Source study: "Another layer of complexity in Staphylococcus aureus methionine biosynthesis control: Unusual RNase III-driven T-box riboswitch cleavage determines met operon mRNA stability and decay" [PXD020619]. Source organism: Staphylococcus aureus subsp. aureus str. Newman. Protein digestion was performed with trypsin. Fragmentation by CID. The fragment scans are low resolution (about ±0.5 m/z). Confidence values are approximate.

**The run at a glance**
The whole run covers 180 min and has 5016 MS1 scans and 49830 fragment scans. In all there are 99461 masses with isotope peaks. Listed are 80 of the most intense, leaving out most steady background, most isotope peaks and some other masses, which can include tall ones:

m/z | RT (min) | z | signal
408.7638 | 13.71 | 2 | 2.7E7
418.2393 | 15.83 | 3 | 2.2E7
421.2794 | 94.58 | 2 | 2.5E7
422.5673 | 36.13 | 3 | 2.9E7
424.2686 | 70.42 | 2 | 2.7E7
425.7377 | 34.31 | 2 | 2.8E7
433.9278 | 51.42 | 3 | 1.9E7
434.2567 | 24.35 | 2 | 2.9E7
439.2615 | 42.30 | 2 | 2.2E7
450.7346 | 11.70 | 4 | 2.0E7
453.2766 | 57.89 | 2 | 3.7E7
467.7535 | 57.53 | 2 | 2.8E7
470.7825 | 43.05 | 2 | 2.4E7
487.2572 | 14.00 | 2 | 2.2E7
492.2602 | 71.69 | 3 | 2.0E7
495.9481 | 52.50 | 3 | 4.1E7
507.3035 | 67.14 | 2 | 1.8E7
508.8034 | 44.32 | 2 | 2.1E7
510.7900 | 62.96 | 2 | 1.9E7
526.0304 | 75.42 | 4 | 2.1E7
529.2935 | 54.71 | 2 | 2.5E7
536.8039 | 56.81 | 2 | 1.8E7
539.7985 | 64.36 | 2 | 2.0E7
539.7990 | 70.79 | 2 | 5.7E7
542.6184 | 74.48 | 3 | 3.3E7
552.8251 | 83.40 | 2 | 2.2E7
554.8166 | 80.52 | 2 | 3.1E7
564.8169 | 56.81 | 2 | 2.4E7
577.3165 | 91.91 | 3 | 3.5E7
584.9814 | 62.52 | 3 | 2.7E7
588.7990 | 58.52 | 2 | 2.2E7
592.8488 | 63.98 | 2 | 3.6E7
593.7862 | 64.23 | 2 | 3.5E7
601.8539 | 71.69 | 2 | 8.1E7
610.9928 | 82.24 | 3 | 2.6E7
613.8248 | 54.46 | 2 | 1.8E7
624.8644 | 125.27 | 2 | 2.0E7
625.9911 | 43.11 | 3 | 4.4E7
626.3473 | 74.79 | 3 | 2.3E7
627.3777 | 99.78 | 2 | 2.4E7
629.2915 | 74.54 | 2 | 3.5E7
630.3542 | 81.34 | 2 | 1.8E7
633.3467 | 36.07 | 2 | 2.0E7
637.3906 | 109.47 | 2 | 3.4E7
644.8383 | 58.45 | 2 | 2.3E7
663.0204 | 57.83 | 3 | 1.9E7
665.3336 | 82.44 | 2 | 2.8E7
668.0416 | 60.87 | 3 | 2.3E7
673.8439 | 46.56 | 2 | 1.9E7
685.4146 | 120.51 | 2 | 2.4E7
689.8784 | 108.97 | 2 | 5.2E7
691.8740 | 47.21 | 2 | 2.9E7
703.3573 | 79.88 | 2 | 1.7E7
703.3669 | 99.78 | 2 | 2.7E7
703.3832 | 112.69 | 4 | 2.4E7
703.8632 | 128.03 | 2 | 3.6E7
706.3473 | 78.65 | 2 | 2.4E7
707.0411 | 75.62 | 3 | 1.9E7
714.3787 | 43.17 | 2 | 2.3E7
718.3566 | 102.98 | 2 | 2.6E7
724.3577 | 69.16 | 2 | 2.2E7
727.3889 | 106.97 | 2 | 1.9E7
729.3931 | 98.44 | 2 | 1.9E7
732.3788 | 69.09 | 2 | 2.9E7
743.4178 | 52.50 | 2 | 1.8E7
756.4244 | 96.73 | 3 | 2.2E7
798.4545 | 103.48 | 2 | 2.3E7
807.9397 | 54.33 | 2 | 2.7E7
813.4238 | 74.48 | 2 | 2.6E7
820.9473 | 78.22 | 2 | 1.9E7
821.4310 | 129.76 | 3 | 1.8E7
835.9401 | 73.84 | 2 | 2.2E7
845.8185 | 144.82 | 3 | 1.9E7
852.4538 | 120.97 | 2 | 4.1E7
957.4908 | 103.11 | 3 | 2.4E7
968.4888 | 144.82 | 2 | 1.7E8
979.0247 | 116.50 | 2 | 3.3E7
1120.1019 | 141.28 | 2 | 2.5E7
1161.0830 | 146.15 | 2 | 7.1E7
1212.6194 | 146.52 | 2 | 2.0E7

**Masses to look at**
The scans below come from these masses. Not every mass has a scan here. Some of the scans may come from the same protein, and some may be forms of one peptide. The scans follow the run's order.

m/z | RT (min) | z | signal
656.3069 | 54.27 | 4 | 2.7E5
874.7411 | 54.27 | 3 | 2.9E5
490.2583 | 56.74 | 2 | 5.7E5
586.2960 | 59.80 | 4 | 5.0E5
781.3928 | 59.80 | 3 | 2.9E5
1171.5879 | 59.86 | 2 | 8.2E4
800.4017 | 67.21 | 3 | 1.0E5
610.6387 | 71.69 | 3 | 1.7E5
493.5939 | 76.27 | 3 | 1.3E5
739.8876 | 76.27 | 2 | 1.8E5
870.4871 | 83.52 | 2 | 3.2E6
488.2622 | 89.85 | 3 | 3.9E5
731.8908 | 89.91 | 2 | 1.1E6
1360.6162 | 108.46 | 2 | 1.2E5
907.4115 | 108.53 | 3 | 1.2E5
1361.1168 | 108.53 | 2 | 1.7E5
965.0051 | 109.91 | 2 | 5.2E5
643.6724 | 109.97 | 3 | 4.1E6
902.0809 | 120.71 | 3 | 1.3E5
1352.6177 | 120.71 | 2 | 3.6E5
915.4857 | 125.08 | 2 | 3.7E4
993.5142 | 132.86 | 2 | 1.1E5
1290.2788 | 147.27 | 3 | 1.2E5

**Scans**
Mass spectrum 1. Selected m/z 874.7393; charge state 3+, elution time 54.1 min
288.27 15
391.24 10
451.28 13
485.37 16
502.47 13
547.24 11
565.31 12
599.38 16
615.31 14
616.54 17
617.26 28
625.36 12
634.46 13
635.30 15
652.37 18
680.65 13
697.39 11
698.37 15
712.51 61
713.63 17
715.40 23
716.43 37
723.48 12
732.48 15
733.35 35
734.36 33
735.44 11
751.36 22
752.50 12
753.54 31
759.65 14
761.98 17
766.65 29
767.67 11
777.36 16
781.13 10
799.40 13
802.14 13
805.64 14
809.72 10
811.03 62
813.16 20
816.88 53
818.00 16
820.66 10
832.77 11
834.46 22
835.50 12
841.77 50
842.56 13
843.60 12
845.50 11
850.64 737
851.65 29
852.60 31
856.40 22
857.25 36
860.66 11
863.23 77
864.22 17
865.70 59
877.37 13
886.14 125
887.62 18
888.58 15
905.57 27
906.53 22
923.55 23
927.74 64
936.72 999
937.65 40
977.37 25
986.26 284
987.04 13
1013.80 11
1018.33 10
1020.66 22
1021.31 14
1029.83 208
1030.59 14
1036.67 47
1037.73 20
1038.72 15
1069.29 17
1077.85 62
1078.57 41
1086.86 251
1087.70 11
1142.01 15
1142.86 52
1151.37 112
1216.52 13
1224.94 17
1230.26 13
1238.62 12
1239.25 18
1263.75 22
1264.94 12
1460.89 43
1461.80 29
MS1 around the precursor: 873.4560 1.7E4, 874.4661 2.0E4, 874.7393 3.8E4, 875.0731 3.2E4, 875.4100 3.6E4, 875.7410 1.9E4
Suggested sequence: SSFENSVTAPAGNQGHGLDKSEFDK, very high
Source protein: Aconitate hydratase A (acnA, P63433)
Peaks accounted for: [(715.40, "b15-H2O²⁺"), (733.35, "b7-H2O"), (751.36, "b7"), (752.50, "b7+i"), (753.54, "y6"), (766.65, "y14²⁺"), (816.88, "y23³⁺"), (834.46, "b8-H2O"), (835.50, "b8-H2O+i"), (850.64, "y16²⁺"), (886.14, "y17²⁺"), (923.55, "b9"), (936.72, "y18²⁺"), (986.26, "y19²⁺"), (1029.83, "y20²⁺"), (1086.86, "y21²⁺"), (1151.37, "y22²⁺")]

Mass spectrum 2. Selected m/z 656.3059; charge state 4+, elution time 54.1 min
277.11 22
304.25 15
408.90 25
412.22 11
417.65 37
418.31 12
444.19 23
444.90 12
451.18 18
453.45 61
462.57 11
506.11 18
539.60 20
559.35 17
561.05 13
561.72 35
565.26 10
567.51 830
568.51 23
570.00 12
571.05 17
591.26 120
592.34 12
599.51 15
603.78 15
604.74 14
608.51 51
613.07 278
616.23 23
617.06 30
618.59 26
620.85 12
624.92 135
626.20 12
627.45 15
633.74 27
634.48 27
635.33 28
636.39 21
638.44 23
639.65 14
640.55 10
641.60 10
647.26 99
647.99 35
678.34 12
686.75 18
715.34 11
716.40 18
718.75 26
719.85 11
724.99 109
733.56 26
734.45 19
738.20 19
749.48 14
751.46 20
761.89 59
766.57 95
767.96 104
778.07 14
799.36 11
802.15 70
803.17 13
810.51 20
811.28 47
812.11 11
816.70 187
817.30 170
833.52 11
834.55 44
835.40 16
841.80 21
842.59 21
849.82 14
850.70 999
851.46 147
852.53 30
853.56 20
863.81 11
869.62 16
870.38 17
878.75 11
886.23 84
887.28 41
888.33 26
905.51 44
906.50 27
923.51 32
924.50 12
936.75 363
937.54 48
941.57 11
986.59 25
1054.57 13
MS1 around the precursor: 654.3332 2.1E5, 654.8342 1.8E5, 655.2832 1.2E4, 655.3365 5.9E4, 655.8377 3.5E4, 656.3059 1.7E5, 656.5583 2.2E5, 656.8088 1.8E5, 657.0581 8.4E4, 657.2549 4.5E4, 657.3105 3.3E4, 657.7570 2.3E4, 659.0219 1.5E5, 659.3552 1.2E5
Same neutral mass as scan 1, at another charge and at about the same time. Shared peaks include that scan's b9, y14²⁺, y16²⁺, y17²⁺, y18²⁺ and y23³⁺.
Suggested sequence: SSFENSVTAPAGNQGHGLDKSEFDK, very high
Source protein: Aconitate hydratase A (acnA, P63433)
Peaks accounted for: [(567.51, "y16³⁺"), (591.26, "y17³⁺"), (624.92, "y18³⁺"), (766.57, "y14²⁺"), (767.96, "y22³⁺"), (802.15, "y15²⁺"), (816.70, "y23³⁺"), (850.70, "y16²⁺"), (886.23, "y17²⁺"), (923.51, "b9"), (924.50, "b9+i"), (936.75, "y18²⁺")]

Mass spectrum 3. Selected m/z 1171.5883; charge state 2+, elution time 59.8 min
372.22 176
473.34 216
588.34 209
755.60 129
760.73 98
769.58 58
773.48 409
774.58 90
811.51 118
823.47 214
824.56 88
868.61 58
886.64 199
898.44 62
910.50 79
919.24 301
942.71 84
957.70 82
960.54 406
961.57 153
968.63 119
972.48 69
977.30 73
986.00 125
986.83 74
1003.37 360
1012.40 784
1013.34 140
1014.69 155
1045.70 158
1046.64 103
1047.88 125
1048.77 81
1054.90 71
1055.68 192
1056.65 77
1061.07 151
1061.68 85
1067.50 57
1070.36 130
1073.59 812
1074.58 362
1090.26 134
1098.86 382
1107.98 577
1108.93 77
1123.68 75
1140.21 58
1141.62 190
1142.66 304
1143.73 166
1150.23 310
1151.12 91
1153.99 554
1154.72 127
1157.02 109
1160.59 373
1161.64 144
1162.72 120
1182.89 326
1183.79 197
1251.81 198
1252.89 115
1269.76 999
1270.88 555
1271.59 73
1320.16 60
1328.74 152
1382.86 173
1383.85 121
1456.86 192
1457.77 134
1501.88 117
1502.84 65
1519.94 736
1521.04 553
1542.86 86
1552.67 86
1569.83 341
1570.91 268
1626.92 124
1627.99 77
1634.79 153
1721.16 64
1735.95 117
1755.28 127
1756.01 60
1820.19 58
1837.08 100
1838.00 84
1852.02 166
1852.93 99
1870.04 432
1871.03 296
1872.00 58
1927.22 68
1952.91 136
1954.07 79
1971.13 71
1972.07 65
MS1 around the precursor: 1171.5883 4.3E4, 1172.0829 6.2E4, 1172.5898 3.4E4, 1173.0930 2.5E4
Suggested sequence: FGDSVTTDHISPAGAIGKDTPAGK, very high
Source protein: Aconitate hydratase A (acnA, P63433)
Peaks accounted for: [(372.22, "y4"), (473.34, "y5"), (588.34, "y6"), (760.73, "y16²⁺"), (773.48, "y8"), (774.58, "y8+i"), (823.47, "b8"), (824.56, "b8+i"), (886.64, "y9"), (919.24, "y19²⁺"), (957.70, "y10"), (960.54, "b9"), (961.57, "b9+i"), (968.63, "y20²⁺"), (1012.40, "y21²⁺"), (1014.69, "y11"), (1055.68, "b10-H2O"), (1056.65, "b10-H2O+i"), (1073.59, "b10"), (1074.58, "b10+i"), (1098.86, "b23²⁺"), (1142.66, "b11-H2O"), (1143.73, "b11-H2O+i"), (1160.59, "b11"), (1161.64, "b11+i"), (1182.89, "y13"), (1183.79, "y13+i"), (1251.81, "y14-H2O"), (1252.89, "y14-H2O+i"), (1269.76, "y14"), (1270.88, "y14+i"), (1328.74, "b13"), (1382.86, "y15"), (1383.85, "y15+i"), (1456.86, "b15"), (1457.77, "b15+i"), (1501.88, "y16-H2O"), (1519.94, "y16"), (1521.04, "y16+i"), (1569.83, "b16"), (1570.91, "b16+i"), (1626.92, "b17"), (1627.99, "b17+i"), (1634.79, "y17"), (1735.95, "y18"), (1837.08, "y19"), (1838.00, "y19+i"), (1852.02, "b19-H2O"), (1870.04, "b19"), (1871.03, "b19+i"), (1971.13, "b20"), (1972.07, "b20+i")]

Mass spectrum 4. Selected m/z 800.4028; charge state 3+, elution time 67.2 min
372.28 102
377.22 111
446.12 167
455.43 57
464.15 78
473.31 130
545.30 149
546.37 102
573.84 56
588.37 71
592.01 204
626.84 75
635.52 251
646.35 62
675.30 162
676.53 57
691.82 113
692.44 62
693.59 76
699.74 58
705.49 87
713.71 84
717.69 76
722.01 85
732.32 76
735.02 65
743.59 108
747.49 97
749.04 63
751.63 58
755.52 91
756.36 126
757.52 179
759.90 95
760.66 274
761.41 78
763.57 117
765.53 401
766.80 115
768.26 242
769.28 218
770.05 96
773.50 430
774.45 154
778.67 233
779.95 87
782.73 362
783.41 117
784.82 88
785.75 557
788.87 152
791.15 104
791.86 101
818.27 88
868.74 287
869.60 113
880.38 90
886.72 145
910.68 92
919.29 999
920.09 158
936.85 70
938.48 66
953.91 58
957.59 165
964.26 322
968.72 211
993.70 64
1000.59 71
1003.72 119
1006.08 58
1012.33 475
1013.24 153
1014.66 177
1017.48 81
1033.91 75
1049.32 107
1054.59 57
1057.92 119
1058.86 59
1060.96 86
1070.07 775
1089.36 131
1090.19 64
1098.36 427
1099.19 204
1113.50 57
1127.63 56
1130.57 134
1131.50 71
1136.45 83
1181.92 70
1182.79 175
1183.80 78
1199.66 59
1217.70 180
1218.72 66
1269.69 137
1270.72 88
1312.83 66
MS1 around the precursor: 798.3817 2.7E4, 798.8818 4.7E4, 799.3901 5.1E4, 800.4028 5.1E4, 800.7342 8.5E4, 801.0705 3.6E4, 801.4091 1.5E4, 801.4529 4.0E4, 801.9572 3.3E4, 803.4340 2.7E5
Relative to scan 3, this peptide measures about 57.02 Da heavier. Recurring here: that scan's y10, y11, y13, y14, y16²⁺, y19²⁺, y20²⁺ and y21²⁺. Moved by the same mass: that scan's b8 to 880.38, b9 to 1017.48, b10 to 1130.57, b11 to 1217.70.
Suggested sequence: [Carbamidomethyl]-FGDSVTTDHISPAGAIGKDTPAGK, moderate
Source protein: Aconitate hydratase A (acnA, P63433), if the peptide is right
Peaks accounted for: [(372.28, "y4"), (377.22, "b3"), (455.43, "y5-H2O"), (464.15, "b4"), (473.31, "y5"), (545.30, "b5-H2O"), (588.37, "y6"), (592.01, "y13²⁺"), (635.52, "y14²⁺"), (693.59, "b13²⁺"), (722.01, "b14²⁺"), (755.52, "y8-H2O"), (757.52, "b15²⁺"), (760.66, "y16²⁺"), (765.53, "b7"), (773.50, "y8"), (774.45, "y8+i"), (818.27, "y17²⁺"), (868.74, "y18²⁺"), (880.38, "b8"), (886.72, "y9"), (919.29, "y19²⁺"), (957.59, "y10"), (964.26, "b19²⁺"), (968.72, "y20²⁺"), (1012.33, "y21²⁺"), (1014.66, "y11"), (1017.48, "b9"), (1098.36, "y23²⁺"), (1130.57, "b10"), (1131.50, "b10+i"), (1182.79, "y13"), (1183.80, "y13+i"), (1199.66, "b11-H2O"), (1217.70, "b11"), (1218.72, "b11+i"), (1269.69, "y14"), (1270.72, "y14+i")]

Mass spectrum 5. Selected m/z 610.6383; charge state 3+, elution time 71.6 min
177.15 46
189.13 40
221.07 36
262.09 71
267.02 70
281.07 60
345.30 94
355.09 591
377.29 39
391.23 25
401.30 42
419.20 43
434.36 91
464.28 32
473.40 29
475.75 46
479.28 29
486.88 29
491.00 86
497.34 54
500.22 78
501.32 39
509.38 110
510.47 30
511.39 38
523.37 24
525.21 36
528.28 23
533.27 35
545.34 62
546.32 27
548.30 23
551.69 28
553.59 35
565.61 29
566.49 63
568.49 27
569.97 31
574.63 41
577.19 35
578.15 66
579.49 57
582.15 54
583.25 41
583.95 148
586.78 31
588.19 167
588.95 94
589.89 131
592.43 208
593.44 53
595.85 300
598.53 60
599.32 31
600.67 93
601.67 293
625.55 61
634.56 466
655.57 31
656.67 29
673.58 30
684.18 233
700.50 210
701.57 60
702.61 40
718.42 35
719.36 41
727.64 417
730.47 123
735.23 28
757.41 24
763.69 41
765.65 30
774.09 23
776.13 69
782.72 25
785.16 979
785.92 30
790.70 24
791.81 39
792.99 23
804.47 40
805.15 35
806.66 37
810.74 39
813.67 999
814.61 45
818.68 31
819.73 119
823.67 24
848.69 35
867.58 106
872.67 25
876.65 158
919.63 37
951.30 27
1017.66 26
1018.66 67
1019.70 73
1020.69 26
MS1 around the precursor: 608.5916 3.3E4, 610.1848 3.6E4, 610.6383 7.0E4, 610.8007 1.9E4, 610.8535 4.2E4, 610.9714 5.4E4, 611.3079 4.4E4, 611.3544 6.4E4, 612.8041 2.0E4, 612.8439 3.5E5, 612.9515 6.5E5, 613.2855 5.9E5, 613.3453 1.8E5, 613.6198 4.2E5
Suggested sequence: [Carbamidomethyl]-FGDSVTTDHISPAGAIGK, low
Source protein: Aconitate hydratase A (acnA, P63433), if the peptide is right
Peaks accounted for: [(177.15, "a1"), (262.09, "b2"), (377.29, "b3"), (464.28, "b4"), (509.38, "b9²⁺"), (583.95, "y12²⁺"), (634.56, "y13²⁺"), (684.18, "y14²⁺ or b13-H2O²⁺"), (700.50, "y8"), (701.57, "y8+i"), (727.64, "y15²⁺"), (785.16, "y16²⁺"), (813.67, "y17²⁺ or y9")]

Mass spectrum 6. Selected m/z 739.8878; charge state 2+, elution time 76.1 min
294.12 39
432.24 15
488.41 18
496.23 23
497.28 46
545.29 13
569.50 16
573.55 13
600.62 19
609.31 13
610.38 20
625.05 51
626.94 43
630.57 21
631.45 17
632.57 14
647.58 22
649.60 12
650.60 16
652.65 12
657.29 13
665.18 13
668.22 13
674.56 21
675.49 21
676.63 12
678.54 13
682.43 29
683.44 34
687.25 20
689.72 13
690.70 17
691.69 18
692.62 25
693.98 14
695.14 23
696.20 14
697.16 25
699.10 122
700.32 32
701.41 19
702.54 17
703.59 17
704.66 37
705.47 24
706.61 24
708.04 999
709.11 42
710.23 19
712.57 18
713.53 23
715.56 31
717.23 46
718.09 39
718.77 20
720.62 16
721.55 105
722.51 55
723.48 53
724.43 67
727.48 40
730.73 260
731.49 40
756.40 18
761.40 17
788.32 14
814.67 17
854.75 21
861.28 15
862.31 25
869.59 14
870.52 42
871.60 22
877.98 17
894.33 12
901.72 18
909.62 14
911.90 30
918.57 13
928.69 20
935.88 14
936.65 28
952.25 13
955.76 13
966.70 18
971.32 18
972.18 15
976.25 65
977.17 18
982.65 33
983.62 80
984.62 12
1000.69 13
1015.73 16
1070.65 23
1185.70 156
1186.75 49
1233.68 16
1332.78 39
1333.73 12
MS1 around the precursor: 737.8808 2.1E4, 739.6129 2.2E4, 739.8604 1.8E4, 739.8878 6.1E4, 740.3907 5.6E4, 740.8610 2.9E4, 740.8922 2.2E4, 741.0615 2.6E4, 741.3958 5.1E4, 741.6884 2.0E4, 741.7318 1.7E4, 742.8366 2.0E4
Suggested sequence: RPQDLIFLSDM[Oxidation]K, very high
Source protein: Aconitate hydratase A (acnA, P63433)
Peaks accounted for: [(294.12, "y2"), (496.23, "y4"), (497.28, "b4"), (610.38, "b5"), (723.48, "b6"), (730.73, "prec-H2O²⁺"), (870.52, "b7"), (871.60, "b7+i"), (982.65, "y8"), (983.62, "b8"), (984.62, "b8+i"), (1070.65, "b9"), (1185.70, "b10"), (1186.75, "b10+i"), (1332.78, "b11"), (1333.73, "b11+i")]

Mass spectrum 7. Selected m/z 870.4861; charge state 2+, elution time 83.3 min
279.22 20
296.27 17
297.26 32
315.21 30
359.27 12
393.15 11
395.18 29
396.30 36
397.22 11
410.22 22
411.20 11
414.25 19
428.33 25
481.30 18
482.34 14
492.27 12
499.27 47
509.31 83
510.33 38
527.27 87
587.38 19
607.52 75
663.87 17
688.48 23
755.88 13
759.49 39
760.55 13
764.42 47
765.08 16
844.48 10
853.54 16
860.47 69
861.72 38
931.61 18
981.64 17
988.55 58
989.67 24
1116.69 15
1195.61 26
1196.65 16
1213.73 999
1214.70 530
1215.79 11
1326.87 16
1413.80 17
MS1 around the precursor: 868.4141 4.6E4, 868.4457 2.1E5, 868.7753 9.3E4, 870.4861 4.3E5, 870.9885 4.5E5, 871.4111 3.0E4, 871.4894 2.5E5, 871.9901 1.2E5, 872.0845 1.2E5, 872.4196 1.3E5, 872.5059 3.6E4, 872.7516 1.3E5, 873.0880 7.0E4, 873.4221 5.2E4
Suggested sequence: LVNSLPQGATATDLALR, very high
Source protein: Aconitate hydratase A (acnA, P63433)
Peaks accounted for: [(359.27, "y3"), (396.30, "b4-H2O"), (499.27, "a5"), (509.31, "b5-H2O"), (527.27, "b5"), (587.38, "y5"), (688.48, "y6"), (759.49, "y7"), (760.55, "y7+i"), (764.42, "y15²⁺"), (860.47, "y8"), (861.72, "prec-H2O²⁺"), (988.55, "y10"), (989.67, "y10+i"), (1195.61, "y12-H2O"), (1213.73, "y12"), (1214.70, "y12+i")]

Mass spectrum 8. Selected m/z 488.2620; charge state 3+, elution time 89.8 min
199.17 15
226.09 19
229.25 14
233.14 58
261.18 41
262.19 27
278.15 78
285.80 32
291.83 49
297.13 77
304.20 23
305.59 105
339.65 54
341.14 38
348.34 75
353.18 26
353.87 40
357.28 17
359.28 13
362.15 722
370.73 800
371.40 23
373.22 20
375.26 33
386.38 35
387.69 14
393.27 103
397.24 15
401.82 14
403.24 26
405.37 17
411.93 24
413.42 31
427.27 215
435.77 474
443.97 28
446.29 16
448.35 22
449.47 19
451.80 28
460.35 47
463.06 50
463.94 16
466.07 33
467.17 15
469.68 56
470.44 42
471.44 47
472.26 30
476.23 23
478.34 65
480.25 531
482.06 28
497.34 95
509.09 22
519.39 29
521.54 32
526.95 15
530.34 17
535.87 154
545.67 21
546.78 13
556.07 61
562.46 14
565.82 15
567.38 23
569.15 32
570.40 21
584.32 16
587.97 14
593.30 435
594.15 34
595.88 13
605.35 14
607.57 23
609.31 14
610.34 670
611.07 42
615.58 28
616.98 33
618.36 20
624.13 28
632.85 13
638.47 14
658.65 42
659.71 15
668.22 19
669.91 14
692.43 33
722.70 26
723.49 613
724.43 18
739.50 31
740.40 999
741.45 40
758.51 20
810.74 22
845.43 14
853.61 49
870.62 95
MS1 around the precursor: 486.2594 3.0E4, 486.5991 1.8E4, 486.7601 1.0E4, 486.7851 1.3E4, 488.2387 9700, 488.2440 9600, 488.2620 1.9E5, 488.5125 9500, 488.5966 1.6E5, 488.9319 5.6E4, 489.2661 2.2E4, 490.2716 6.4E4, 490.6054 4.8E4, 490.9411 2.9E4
Compared with scan 6, this peptide measures about 16.00 Da lighter. The peaks in common include that scan's b4, b5, b6 and b7. Shifted by that mass: scan 6's y2 to 278.15, y4 to 480.25.
Suggested sequence: RPQDLIFLSDMK, very high
Source protein: Aconitate hydratase A (acnA, P63433)
Peaks accounted for: [(261.18, "y2-NH3"), (278.15, "y2"), (305.59, "b5²⁺"), (362.15, "b6²⁺"), (370.73, "y6²⁺"), (375.26, "y3-H2O"), (393.27, "y3"), (435.77, "b7²⁺"), (480.25, "y4"), (497.34, "b4"), (535.87, "b9²⁺"), (593.30, "y5 or b10²⁺"), (610.34, "b5"), (723.49, "b6"), (724.43, "b6+i"), (740.40, "y6"), (741.45, "y6+i"), (870.62, "b7")]

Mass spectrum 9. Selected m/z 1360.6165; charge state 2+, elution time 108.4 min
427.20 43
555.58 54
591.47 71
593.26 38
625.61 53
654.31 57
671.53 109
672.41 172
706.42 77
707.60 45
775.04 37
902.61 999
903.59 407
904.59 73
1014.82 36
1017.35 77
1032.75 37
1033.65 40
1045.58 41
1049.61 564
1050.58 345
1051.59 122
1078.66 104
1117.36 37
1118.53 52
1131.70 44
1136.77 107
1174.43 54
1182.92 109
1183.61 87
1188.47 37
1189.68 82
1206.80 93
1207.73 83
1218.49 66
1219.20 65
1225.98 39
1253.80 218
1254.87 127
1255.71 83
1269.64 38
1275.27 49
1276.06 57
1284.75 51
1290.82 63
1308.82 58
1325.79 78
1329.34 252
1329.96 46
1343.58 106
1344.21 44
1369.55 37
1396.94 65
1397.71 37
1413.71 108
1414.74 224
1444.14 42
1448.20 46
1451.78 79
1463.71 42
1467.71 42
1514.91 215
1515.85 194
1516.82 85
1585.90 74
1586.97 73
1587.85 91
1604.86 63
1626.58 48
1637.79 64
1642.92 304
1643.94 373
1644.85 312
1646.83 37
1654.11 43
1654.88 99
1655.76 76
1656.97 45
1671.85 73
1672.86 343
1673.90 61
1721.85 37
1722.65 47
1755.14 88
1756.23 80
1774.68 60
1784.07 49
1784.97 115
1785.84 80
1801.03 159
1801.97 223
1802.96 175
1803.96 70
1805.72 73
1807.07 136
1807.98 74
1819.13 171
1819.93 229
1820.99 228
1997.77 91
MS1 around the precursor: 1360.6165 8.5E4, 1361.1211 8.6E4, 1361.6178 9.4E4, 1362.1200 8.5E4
Suggested sequence: ATIANM[Oxidation]APEYGATC[Carbamidomethyl]GFFPVDDESLK, very high
Source protein: Aconitate hydratase A (acnA, P63433)
Peaks accounted for: [(591.47, "y5"), (671.53, "b7-H2O"), (672.41, "b7-NH3"), (706.42, "y6"), (902.61, "y8"), (903.59, "y8+i"), (1032.75, "y9-NH3"), (1049.61, "y9"), (1050.58, "y9+i"), (1078.66, "b10"), (1118.53, "b11-NH3"), (1182.92, "y21²⁺"), (1189.68, "b12-NH3"), (1206.80, "b12"), (1207.73, "b12+i"), (1253.80, "y11"), (1254.87, "y11+i"), (1290.82, "b13-NH3"), (1413.71, "y12"), (1467.71, "b14"), (1514.91, "y13"), (1515.85, "y13+i"), (1585.90, "y14"), (1586.97, "y14+i"), (1642.92, "y15"), (1654.88, "b16-NH3"), (1655.76, "b16-NH3+i"), (1671.85, "b16"), (1801.03, "b17-H2O"), (1801.97, "b17-NH3"), (1802.96, "b17-NH3+i"), (1819.13, "b17")]

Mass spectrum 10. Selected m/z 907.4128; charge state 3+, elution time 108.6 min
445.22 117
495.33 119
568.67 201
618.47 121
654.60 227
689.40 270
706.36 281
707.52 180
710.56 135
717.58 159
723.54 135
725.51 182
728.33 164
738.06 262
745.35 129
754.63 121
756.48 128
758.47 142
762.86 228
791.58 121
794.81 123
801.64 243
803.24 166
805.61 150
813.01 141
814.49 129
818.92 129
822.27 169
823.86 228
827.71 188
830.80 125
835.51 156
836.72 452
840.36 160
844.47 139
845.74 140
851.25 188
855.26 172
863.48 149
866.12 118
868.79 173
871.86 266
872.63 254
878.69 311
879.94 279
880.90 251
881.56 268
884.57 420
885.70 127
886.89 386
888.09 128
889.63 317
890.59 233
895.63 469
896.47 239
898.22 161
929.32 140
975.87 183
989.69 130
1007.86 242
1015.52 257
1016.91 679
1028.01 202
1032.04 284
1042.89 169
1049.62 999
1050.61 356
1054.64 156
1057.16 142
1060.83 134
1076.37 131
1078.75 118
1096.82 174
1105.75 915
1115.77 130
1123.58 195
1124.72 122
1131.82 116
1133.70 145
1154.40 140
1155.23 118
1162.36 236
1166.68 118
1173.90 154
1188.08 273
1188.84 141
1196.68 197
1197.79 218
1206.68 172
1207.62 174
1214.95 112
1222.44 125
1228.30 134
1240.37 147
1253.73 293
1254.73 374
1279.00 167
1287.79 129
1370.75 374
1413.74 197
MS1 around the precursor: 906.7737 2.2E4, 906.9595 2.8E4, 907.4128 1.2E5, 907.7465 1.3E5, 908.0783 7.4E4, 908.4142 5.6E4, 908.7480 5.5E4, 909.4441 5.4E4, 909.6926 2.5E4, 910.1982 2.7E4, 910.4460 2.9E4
Same neutral mass as scan 9, at another charge and at about the same time. Shared peaks include that scan's b12, y6, y9, y11 and y12.
Suggested sequence: ATIANM[Oxidation]APEYGATC[Carbamidomethyl]GFFPVDDESLK, high
Source protein: Aconitate hydratase A (acnA, P63433)
Peaks accounted for: [(618.47, "b6"), (654.60, "b13²⁺"), (689.40, "b7"), (706.36, "y6"), (762.86, "b15²⁺"), (805.61, "y7"), (822.27, "y15²⁺"), (836.72, "b16²⁺"), (1016.91, "y18²⁺"), (1049.62, "y9"), (1050.61, "y9+i"), (1196.68, "y10"), (1206.68, "b12"), (1253.73, "y11"), (1287.79, "b24²⁺"), (1413.74, "y12")]

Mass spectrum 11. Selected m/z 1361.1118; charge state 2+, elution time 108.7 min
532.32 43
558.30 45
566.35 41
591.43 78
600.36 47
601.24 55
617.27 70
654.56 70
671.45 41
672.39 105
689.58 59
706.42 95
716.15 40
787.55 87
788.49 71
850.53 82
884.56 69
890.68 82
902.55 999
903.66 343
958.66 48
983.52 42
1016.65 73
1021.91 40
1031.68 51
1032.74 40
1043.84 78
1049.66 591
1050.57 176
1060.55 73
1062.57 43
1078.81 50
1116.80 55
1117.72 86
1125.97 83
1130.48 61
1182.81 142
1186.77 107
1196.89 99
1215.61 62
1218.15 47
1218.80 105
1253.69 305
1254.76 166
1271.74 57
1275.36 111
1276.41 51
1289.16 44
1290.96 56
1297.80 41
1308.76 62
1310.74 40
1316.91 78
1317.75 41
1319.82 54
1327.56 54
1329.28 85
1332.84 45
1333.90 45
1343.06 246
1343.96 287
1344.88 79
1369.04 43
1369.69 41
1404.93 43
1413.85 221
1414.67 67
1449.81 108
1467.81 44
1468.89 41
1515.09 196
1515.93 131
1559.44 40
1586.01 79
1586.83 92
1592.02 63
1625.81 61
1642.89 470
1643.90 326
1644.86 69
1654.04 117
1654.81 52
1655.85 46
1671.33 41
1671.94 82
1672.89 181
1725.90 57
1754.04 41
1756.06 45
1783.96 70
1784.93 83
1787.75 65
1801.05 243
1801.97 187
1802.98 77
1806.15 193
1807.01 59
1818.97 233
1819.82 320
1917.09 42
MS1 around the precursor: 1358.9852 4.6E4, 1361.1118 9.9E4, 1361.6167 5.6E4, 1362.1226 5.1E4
Suggested sequence: ATIANM[Oxidation]APEYGATC[Carbamidomethyl]GFFPVDDESLK selected as M+1, high
Source protein: Aconitate hydratase A (acnA, P63433)
Peaks accounted for: [(591.43, "y5"), (600.36, "b6-H2O"), (671.45, "b7-H2O"), (672.39, "b7-NH3"), (706.42, "y6"), (787.55, "y7-H2O"), (884.56, "y8-H2O"), (902.55, "y8"), (903.66, "y8+i"), (1016.65, "y18²⁺"), (1031.68, "y9-H2O"), (1049.66, "y9"), (1060.55, "b10-H2O"), (1078.81, "b10"), (1117.72, "b11-H2O"), (1125.97, "y20²⁺"), (1182.81, "y21²⁺"), (1196.89, "y10"), (1218.15, "y22²⁺"), (1253.69, "y11"), (1254.76, "y11+i"), (1413.85, "y12"), (1414.67, "y12+i"), (1449.81, "b14-H2O"), (1467.81, "b14"), (1468.89, "b14+i"), (1515.09, "y13"), (1515.93, "y13+i"), (1586.01, "y14"), (1586.83, "y14+i"), (1625.81, "y15-NH3"), (1642.89, "y15"), (1643.90, "y15+i"), (1654.04, "b16-H2O"), (1671.94, "b16"), (1801.05, "b17-H2O"), (1806.15, "y16"), (1807.01, "y16+i"), (1818.97, "b17"), (1819.82, "b17+i"), (1917.09, "y17-H2O")]

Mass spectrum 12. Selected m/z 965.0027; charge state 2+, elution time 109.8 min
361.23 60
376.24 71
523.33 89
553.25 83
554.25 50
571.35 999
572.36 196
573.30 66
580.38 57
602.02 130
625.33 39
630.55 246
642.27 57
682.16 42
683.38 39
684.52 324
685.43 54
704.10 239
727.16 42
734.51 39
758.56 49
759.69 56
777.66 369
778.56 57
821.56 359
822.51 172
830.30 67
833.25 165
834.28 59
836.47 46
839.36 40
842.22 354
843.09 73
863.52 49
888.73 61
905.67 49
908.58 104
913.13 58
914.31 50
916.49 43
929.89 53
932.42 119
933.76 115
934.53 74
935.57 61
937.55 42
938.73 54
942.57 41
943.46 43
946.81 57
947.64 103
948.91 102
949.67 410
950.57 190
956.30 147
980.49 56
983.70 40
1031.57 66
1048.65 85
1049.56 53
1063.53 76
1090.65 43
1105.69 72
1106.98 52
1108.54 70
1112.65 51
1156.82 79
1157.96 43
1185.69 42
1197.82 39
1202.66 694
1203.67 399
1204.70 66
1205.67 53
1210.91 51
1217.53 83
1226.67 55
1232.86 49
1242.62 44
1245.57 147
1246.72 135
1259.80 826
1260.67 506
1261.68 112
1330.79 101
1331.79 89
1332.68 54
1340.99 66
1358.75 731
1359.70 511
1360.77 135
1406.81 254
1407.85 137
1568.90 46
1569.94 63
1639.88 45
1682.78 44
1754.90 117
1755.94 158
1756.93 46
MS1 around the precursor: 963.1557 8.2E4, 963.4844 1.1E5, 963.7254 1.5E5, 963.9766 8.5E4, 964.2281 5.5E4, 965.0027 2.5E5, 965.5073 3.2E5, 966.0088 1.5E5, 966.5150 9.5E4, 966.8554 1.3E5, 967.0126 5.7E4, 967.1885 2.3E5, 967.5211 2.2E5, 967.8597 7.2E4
Suggested sequence: FVEFFGPGVQHLPLADR, very high
Source protein: Aconitate hydratase A (acnA, P63433)
Peaks accounted for: [(361.23, "y3"), (376.24, "b3"), (523.33, "b4"), (553.25, "y10²⁺ or y5-H2O"), (571.35, "y5"), (572.36, "y5+i"), (602.02, "y11²⁺"), (630.55, "y12²⁺"), (642.27, "a5"), (684.52, "y6"), (685.43, "y6+i"), (704.10, "y13²⁺"), (777.66, "y14²⁺"), (821.56, "y7"), (822.51, "y7+i"), (833.25, "y15-H2O²⁺"), (842.22, "y15²⁺"), (863.52, "b8-H2O"), (932.42, "y8-NH3"), (949.67, "y8"), (950.57, "y8+i"), (956.30, "prec-H2O²⁺"), (980.49, "b9"), (1031.57, "y9-NH3"), (1048.65, "y9"), (1049.56, "y9+i"), (1090.65, "b10-H2O"), (1105.69, "y10"), (1108.54, "b10"), (1185.69, "y11-NH3"), (1202.66, "y11"), (1203.67, "y11+i"), (1242.62, "y12-NH3"), (1245.57, "b11"), (1246.72, "b11+i"), (1259.80, "y12"), (1260.67, "y12+i"), (1330.79, "a12"), (1358.75, "b12"), (1359.70, "b12+i"), (1406.81, "y13"), (1407.85, "y13+i"), (1568.90, "b14"), (1639.88, "b15"), (1682.78, "y15"), (1754.90, "b16"), (1755.94, "b16+i")]

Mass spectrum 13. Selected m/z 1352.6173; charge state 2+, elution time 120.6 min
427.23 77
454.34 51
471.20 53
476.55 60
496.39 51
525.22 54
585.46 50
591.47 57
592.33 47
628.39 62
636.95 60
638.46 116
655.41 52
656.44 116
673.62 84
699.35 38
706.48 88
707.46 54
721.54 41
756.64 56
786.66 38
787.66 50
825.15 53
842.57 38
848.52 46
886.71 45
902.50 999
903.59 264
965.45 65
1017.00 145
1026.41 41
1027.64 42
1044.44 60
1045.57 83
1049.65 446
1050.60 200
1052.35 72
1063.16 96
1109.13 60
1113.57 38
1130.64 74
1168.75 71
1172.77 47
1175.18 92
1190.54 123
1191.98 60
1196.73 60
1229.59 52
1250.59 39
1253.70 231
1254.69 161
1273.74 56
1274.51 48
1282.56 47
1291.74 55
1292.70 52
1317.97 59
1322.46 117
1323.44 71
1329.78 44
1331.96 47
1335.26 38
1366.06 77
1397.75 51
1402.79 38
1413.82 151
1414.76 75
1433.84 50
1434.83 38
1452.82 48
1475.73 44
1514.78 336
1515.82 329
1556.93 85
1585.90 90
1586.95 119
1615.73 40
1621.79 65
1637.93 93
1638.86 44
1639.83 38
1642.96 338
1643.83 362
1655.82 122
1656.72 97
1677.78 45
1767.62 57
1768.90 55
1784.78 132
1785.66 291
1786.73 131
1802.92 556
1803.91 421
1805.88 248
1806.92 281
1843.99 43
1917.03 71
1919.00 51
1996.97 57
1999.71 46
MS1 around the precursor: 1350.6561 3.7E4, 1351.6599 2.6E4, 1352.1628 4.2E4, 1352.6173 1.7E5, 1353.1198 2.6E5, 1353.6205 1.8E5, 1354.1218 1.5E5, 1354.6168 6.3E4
Compared with scan 10, this peptide measures about 16.00 Da lighter. The peaks in common include scan 10's y6, y9, y10, y11 and y12. Moved by the same mass: that scan's b7 to 673.62, b12 to 1190.54.
Suggested sequence: ATIANMAPEYGATC[Carbamidomethyl]GFFPVDDESLK, very high
Source protein: Aconitate hydratase A (acnA, P63433)
Peaks accounted for: [(454.34, "b5-NH3"), (471.20, "b5"), (585.46, "b6-NH3"), (591.47, "y5"), (655.41, "b7-H2O"), (656.44, "b7-NH3"), (673.62, "b7"), (706.48, "y6"), (902.50, "y8"), (903.59, "y8+i"), (1045.57, "b10-NH3"), (1049.65, "y9"), (1050.60, "y9+i"), (1172.77, "b12-H2O"), (1190.54, "b12"), (1196.73, "y10"), (1253.70, "y11"), (1254.69, "y11+i"), (1273.74, "b13-H2O"), (1291.74, "b13"), (1292.70, "b13+i"), (1413.82, "y12"), (1414.76, "y12+i"), (1433.84, "b14-H2O"), (1514.78, "y13"), (1515.82, "y13+i"), (1585.90, "y14"), (1637.93, "b16-H2O"), (1642.96, "y15"), (1643.83, "y15+i"), (1655.82, "b16"), (1656.72, "b16+i"), (1784.78, "b17-H2O"), (1802.92, "b17"), (1803.91, "b17+i"), (1805.88, "y16"), (1806.92, "y16+i"), (1917.03, "y17-H2O")]

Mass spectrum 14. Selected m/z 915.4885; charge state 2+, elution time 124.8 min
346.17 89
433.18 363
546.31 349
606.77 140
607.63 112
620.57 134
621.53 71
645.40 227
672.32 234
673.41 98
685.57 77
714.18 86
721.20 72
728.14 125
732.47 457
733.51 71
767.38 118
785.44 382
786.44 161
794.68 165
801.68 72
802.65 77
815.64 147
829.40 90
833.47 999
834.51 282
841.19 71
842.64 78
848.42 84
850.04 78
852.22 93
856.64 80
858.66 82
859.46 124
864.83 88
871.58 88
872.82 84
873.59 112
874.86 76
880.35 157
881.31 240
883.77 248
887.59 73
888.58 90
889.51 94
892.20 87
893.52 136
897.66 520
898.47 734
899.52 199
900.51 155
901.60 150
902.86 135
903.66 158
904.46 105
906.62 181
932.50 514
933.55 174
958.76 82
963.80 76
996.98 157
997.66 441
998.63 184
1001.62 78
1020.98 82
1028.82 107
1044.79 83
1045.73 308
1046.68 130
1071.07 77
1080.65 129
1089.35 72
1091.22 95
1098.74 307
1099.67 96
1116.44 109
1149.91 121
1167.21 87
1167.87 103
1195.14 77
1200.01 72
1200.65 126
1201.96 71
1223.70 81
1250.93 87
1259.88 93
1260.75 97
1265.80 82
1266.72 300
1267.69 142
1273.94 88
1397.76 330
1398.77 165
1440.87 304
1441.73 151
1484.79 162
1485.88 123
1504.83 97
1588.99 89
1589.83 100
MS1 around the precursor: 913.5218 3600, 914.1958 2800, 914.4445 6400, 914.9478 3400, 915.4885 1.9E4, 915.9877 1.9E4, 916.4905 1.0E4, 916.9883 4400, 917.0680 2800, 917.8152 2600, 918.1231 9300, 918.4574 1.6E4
Suggested sequence: [Carbamidomethyl]-AIADEDLLVTSVLSGNR, moderate
Source protein: Aconitate hydratase A (acnA, P63433), if the peptide is right
Peaks accounted for: [(346.17, "y3"), (433.18, "y4"), (546.31, "y5"), (645.40, "y6"), (672.32, "b6"), (673.41, "b6+i"), (732.47, "y7"), (733.51, "y7+i"), (767.38, "b7-H2O"), (785.44, "b7"), (786.44, "b7+i"), (833.47, "y8"), (834.51, "y8+i"), (842.64, "y16-H2O²⁺"), (898.47, "b8"), (899.52, "b8+i"), (906.62, "prec-H2O²⁺"), (932.50, "y9"), (933.55, "y9+i"), (997.66, "b9"), (998.63, "b9+i"), (1045.73, "y10"), (1046.68, "y10+i"), (1080.65, "b10-H2O"), (1098.74, "b10"), (1099.67, "b10+i"), (1266.72, "b12-H2O"), (1267.69, "b12-H2O+i"), (1397.76, "b13"), (1398.77, "b13+i"), (1484.79, "b14"), (1485.88, "b14+i"), (1588.99, "y15"), (1589.83, "y15+i")]

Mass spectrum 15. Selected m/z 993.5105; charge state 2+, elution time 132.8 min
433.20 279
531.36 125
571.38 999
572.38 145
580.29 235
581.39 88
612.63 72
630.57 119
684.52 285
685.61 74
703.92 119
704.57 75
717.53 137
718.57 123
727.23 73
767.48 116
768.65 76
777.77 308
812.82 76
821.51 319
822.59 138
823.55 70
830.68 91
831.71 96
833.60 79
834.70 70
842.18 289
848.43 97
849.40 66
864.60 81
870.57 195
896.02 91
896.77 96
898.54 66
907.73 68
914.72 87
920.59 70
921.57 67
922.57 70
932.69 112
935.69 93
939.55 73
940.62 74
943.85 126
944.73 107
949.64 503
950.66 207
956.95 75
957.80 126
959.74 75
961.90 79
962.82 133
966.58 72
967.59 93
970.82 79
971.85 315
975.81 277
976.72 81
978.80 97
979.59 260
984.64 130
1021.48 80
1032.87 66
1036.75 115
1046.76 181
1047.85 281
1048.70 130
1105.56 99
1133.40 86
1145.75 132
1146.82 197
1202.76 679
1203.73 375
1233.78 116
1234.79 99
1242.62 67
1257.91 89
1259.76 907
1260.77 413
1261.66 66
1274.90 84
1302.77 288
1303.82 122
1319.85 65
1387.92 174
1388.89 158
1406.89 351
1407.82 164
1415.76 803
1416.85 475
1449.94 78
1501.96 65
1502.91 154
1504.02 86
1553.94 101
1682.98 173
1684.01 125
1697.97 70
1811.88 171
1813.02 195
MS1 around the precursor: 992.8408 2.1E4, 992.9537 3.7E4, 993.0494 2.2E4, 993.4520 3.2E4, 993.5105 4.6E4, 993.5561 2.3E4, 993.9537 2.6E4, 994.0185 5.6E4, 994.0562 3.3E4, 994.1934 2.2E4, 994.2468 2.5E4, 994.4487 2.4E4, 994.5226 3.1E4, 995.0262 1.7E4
Relative to scan 12, the neutral mass is about 57.02 Da heavier. The peaks in common include that scan's y11, y12, y12²⁺, y13, y13²⁺, y14²⁺, y15 and y15²⁺. Shifted by that mass: that scan's b3 to 433.20, b4 to 580.29, b11 to 1302.77, b12 to 1415.76, b16 to 1811.88.
Suggested sequence: [Carbamidomethyl]-FVEFFGPGVQHLPLADR, moderate
Source protein: Aconitate hydratase A (acnA, P63433), if the peptide is right
Peaks accounted for: [(433.20, "b3"), (571.38, "y5"), (572.38, "y5+i"), (580.29, "b4"), (581.39, "b4+i"), (630.57, "y12²⁺"), (684.52, "y6"), (685.61, "y6+i"), (703.92, "y13²⁺"), (777.77, "y14²⁺"), (821.51, "y7"), (822.59, "y7+i"), (842.18, "y15²⁺"), (920.59, "b8-H2O"), (949.64, "y8"), (950.66, "y8+i"), (984.64, "prec-H2O²⁺"), (1048.70, "y9"), (1105.56, "y10"), (1202.76, "y11"), (1203.73, "y11+i"), (1259.76, "y12"), (1260.77, "y12+i"), (1302.77, "b11"), (1303.82, "b11+i"), (1406.89, "y13"), (1407.82, "y13+i"), (1415.76, "b12"), (1416.85, "b12+i"), (1553.94, "y14"), (1682.98, "y15"), (1684.01, "y15+i"), (1811.88, "b16"), (1813.02, "b16+i")]

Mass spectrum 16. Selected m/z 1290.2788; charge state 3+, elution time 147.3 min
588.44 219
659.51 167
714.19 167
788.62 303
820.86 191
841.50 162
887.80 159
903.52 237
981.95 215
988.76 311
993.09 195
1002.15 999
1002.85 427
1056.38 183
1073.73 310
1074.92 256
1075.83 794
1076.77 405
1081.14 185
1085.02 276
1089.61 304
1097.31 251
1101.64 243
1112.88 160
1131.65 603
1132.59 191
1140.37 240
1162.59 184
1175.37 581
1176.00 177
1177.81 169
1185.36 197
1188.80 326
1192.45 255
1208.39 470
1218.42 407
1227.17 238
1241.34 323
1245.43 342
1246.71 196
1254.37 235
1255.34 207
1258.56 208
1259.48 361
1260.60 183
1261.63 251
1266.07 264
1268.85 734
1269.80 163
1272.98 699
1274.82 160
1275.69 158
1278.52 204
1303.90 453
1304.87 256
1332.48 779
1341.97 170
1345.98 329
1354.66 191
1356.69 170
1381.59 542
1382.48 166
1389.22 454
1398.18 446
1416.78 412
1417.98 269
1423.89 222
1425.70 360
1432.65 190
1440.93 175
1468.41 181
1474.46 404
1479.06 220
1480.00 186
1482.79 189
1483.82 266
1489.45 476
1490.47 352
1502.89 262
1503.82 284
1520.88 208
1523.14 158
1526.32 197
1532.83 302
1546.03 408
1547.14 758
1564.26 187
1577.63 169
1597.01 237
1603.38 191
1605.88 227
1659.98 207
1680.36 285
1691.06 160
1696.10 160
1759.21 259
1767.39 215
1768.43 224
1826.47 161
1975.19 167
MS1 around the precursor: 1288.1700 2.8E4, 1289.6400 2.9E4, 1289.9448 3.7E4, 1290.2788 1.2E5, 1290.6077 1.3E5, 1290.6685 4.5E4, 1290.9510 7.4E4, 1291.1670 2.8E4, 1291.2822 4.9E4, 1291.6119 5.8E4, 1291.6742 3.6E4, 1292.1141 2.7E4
Suggested sequence: QNHMFFDVEKEDPN[Deamidated]YTDVIELDLSTVEASLSGPK, moderate; else QN[Deamidated]HMFFDVEKEDPNYTDVIELDLSTVEASLSGPK, very low
Localization is not certain.
Source protein: Aconitate hydratase A (acnA, P63433), if the peptide is right
Peaks accounted for, taking the likeliest candidate: [(588.44, "y6"), (659.51, "y7"), (788.62, "y8"), (887.80, "y9"), (903.52, "b7-NH3"), (988.76, "y10"), (1075.83, "y11"), (1076.77, "y11+i"), (1097.31, "b18-H2O²⁺"), (1162.59, "b19²⁺"), (1175.37, "y22²⁺"), (1188.80, "y12"), (1218.42, "b20-H2O²⁺"), (1227.17, "b20²⁺"), (1274.82, "b21-H2O²⁺"), (1303.90, "y13"), (1304.87, "y13+i"), (1332.48, "b22-H2O²⁺"), (1416.78, "y14"), (1425.70, "y26²⁺"), (1502.89, "b12-H2O"), (1503.82, "b12-NH3"), (1520.88, "b12"), (1532.83, "y28²⁺"), (1546.03, "y15"), (1597.01, "b27-H2O²⁺"), (1605.88, "b27²⁺")]

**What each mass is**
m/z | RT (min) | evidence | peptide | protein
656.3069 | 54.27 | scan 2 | SSFENSVTAPAGNQGHGLDKSEFDK | acnA
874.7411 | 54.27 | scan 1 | SSFENSVTAPAGNQGHGLDKSEFDK | acnA
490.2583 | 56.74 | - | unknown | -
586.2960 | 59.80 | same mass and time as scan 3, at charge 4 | FGDSVTTDHISPAGAIGKDTPAGK | acnA
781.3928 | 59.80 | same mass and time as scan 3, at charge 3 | FGDSVTTDHISPAGAIGKDTPAGK | acnA
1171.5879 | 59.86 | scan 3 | FGDSVTTDHISPAGAIGKDTPAGK | acnA
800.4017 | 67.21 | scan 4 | [Carbamidomethyl]-FGDSVTTDHISPAGAIGKDTPAGK (uncertain) | acnA, if the peptide is right
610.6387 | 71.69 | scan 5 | [Carbamidomethyl]-FGDSVTTDHISPAGAIGK (uncertain) | acnA, if the peptide is right
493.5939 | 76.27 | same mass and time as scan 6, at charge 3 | RPQDLIFLSDM[Oxidation]K | acnA
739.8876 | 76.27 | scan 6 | RPQDLIFLSDM[Oxidation]K | acnA
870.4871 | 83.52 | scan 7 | LVNSLPQGATATDLALR | acnA
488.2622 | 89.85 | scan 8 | RPQDLIFLSDMK | acnA
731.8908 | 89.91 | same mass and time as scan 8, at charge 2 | RPQDLIFLSDMK | acnA
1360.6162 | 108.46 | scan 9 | ATIANM[Oxidation]APEYGATC[Carbamidomethyl]GFFPVDDESLK | acnA
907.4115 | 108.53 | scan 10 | ATIANM[Oxidation]APEYGATC[Carbamidomethyl]GFFPVDDESLK | acnA
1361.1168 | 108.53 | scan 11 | ATIANM[Oxidation]APEYGATC[Carbamidomethyl]GFFPVDDESLK selected as M+1 | acnA
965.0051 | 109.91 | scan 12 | FVEFFGPGVQHLPLADR | acnA
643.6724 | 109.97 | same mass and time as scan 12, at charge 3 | FVEFFGPGVQHLPLADR | acnA
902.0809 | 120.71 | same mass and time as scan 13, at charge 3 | ATIANMAPEYGATC[Carbamidomethyl]GFFPVDDESLK | acnA
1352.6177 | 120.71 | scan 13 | ATIANMAPEYGATC[Carbamidomethyl]GFFPVDDESLK | acnA
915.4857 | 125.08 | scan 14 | [Carbamidomethyl]-AIADEDLLVTSVLSGNR (uncertain) | acnA, if the peptide is right
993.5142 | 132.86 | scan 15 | [Carbamidomethyl]-FVEFFGPGVQHLPLADR (uncertain) | acnA, if the peptide is right
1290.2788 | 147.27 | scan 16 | QNHMFFDVEKEDPN[Deamidated]YTDVIELDLSTVEASLSGPK (uncertain) | acnA, if the peptide is right

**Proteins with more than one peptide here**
- Scans 1, 2, 3, 6, 7, 8, 9, 10, 11, 12 and 13: 6 peptides of Aconitate hydratase A (acnA, P63433). These scans cover residues 254-270, 284-325, 380-416 and 677-700 of its 901 residues. Scans 4, 5, 14, 15 and 16 may belong here too.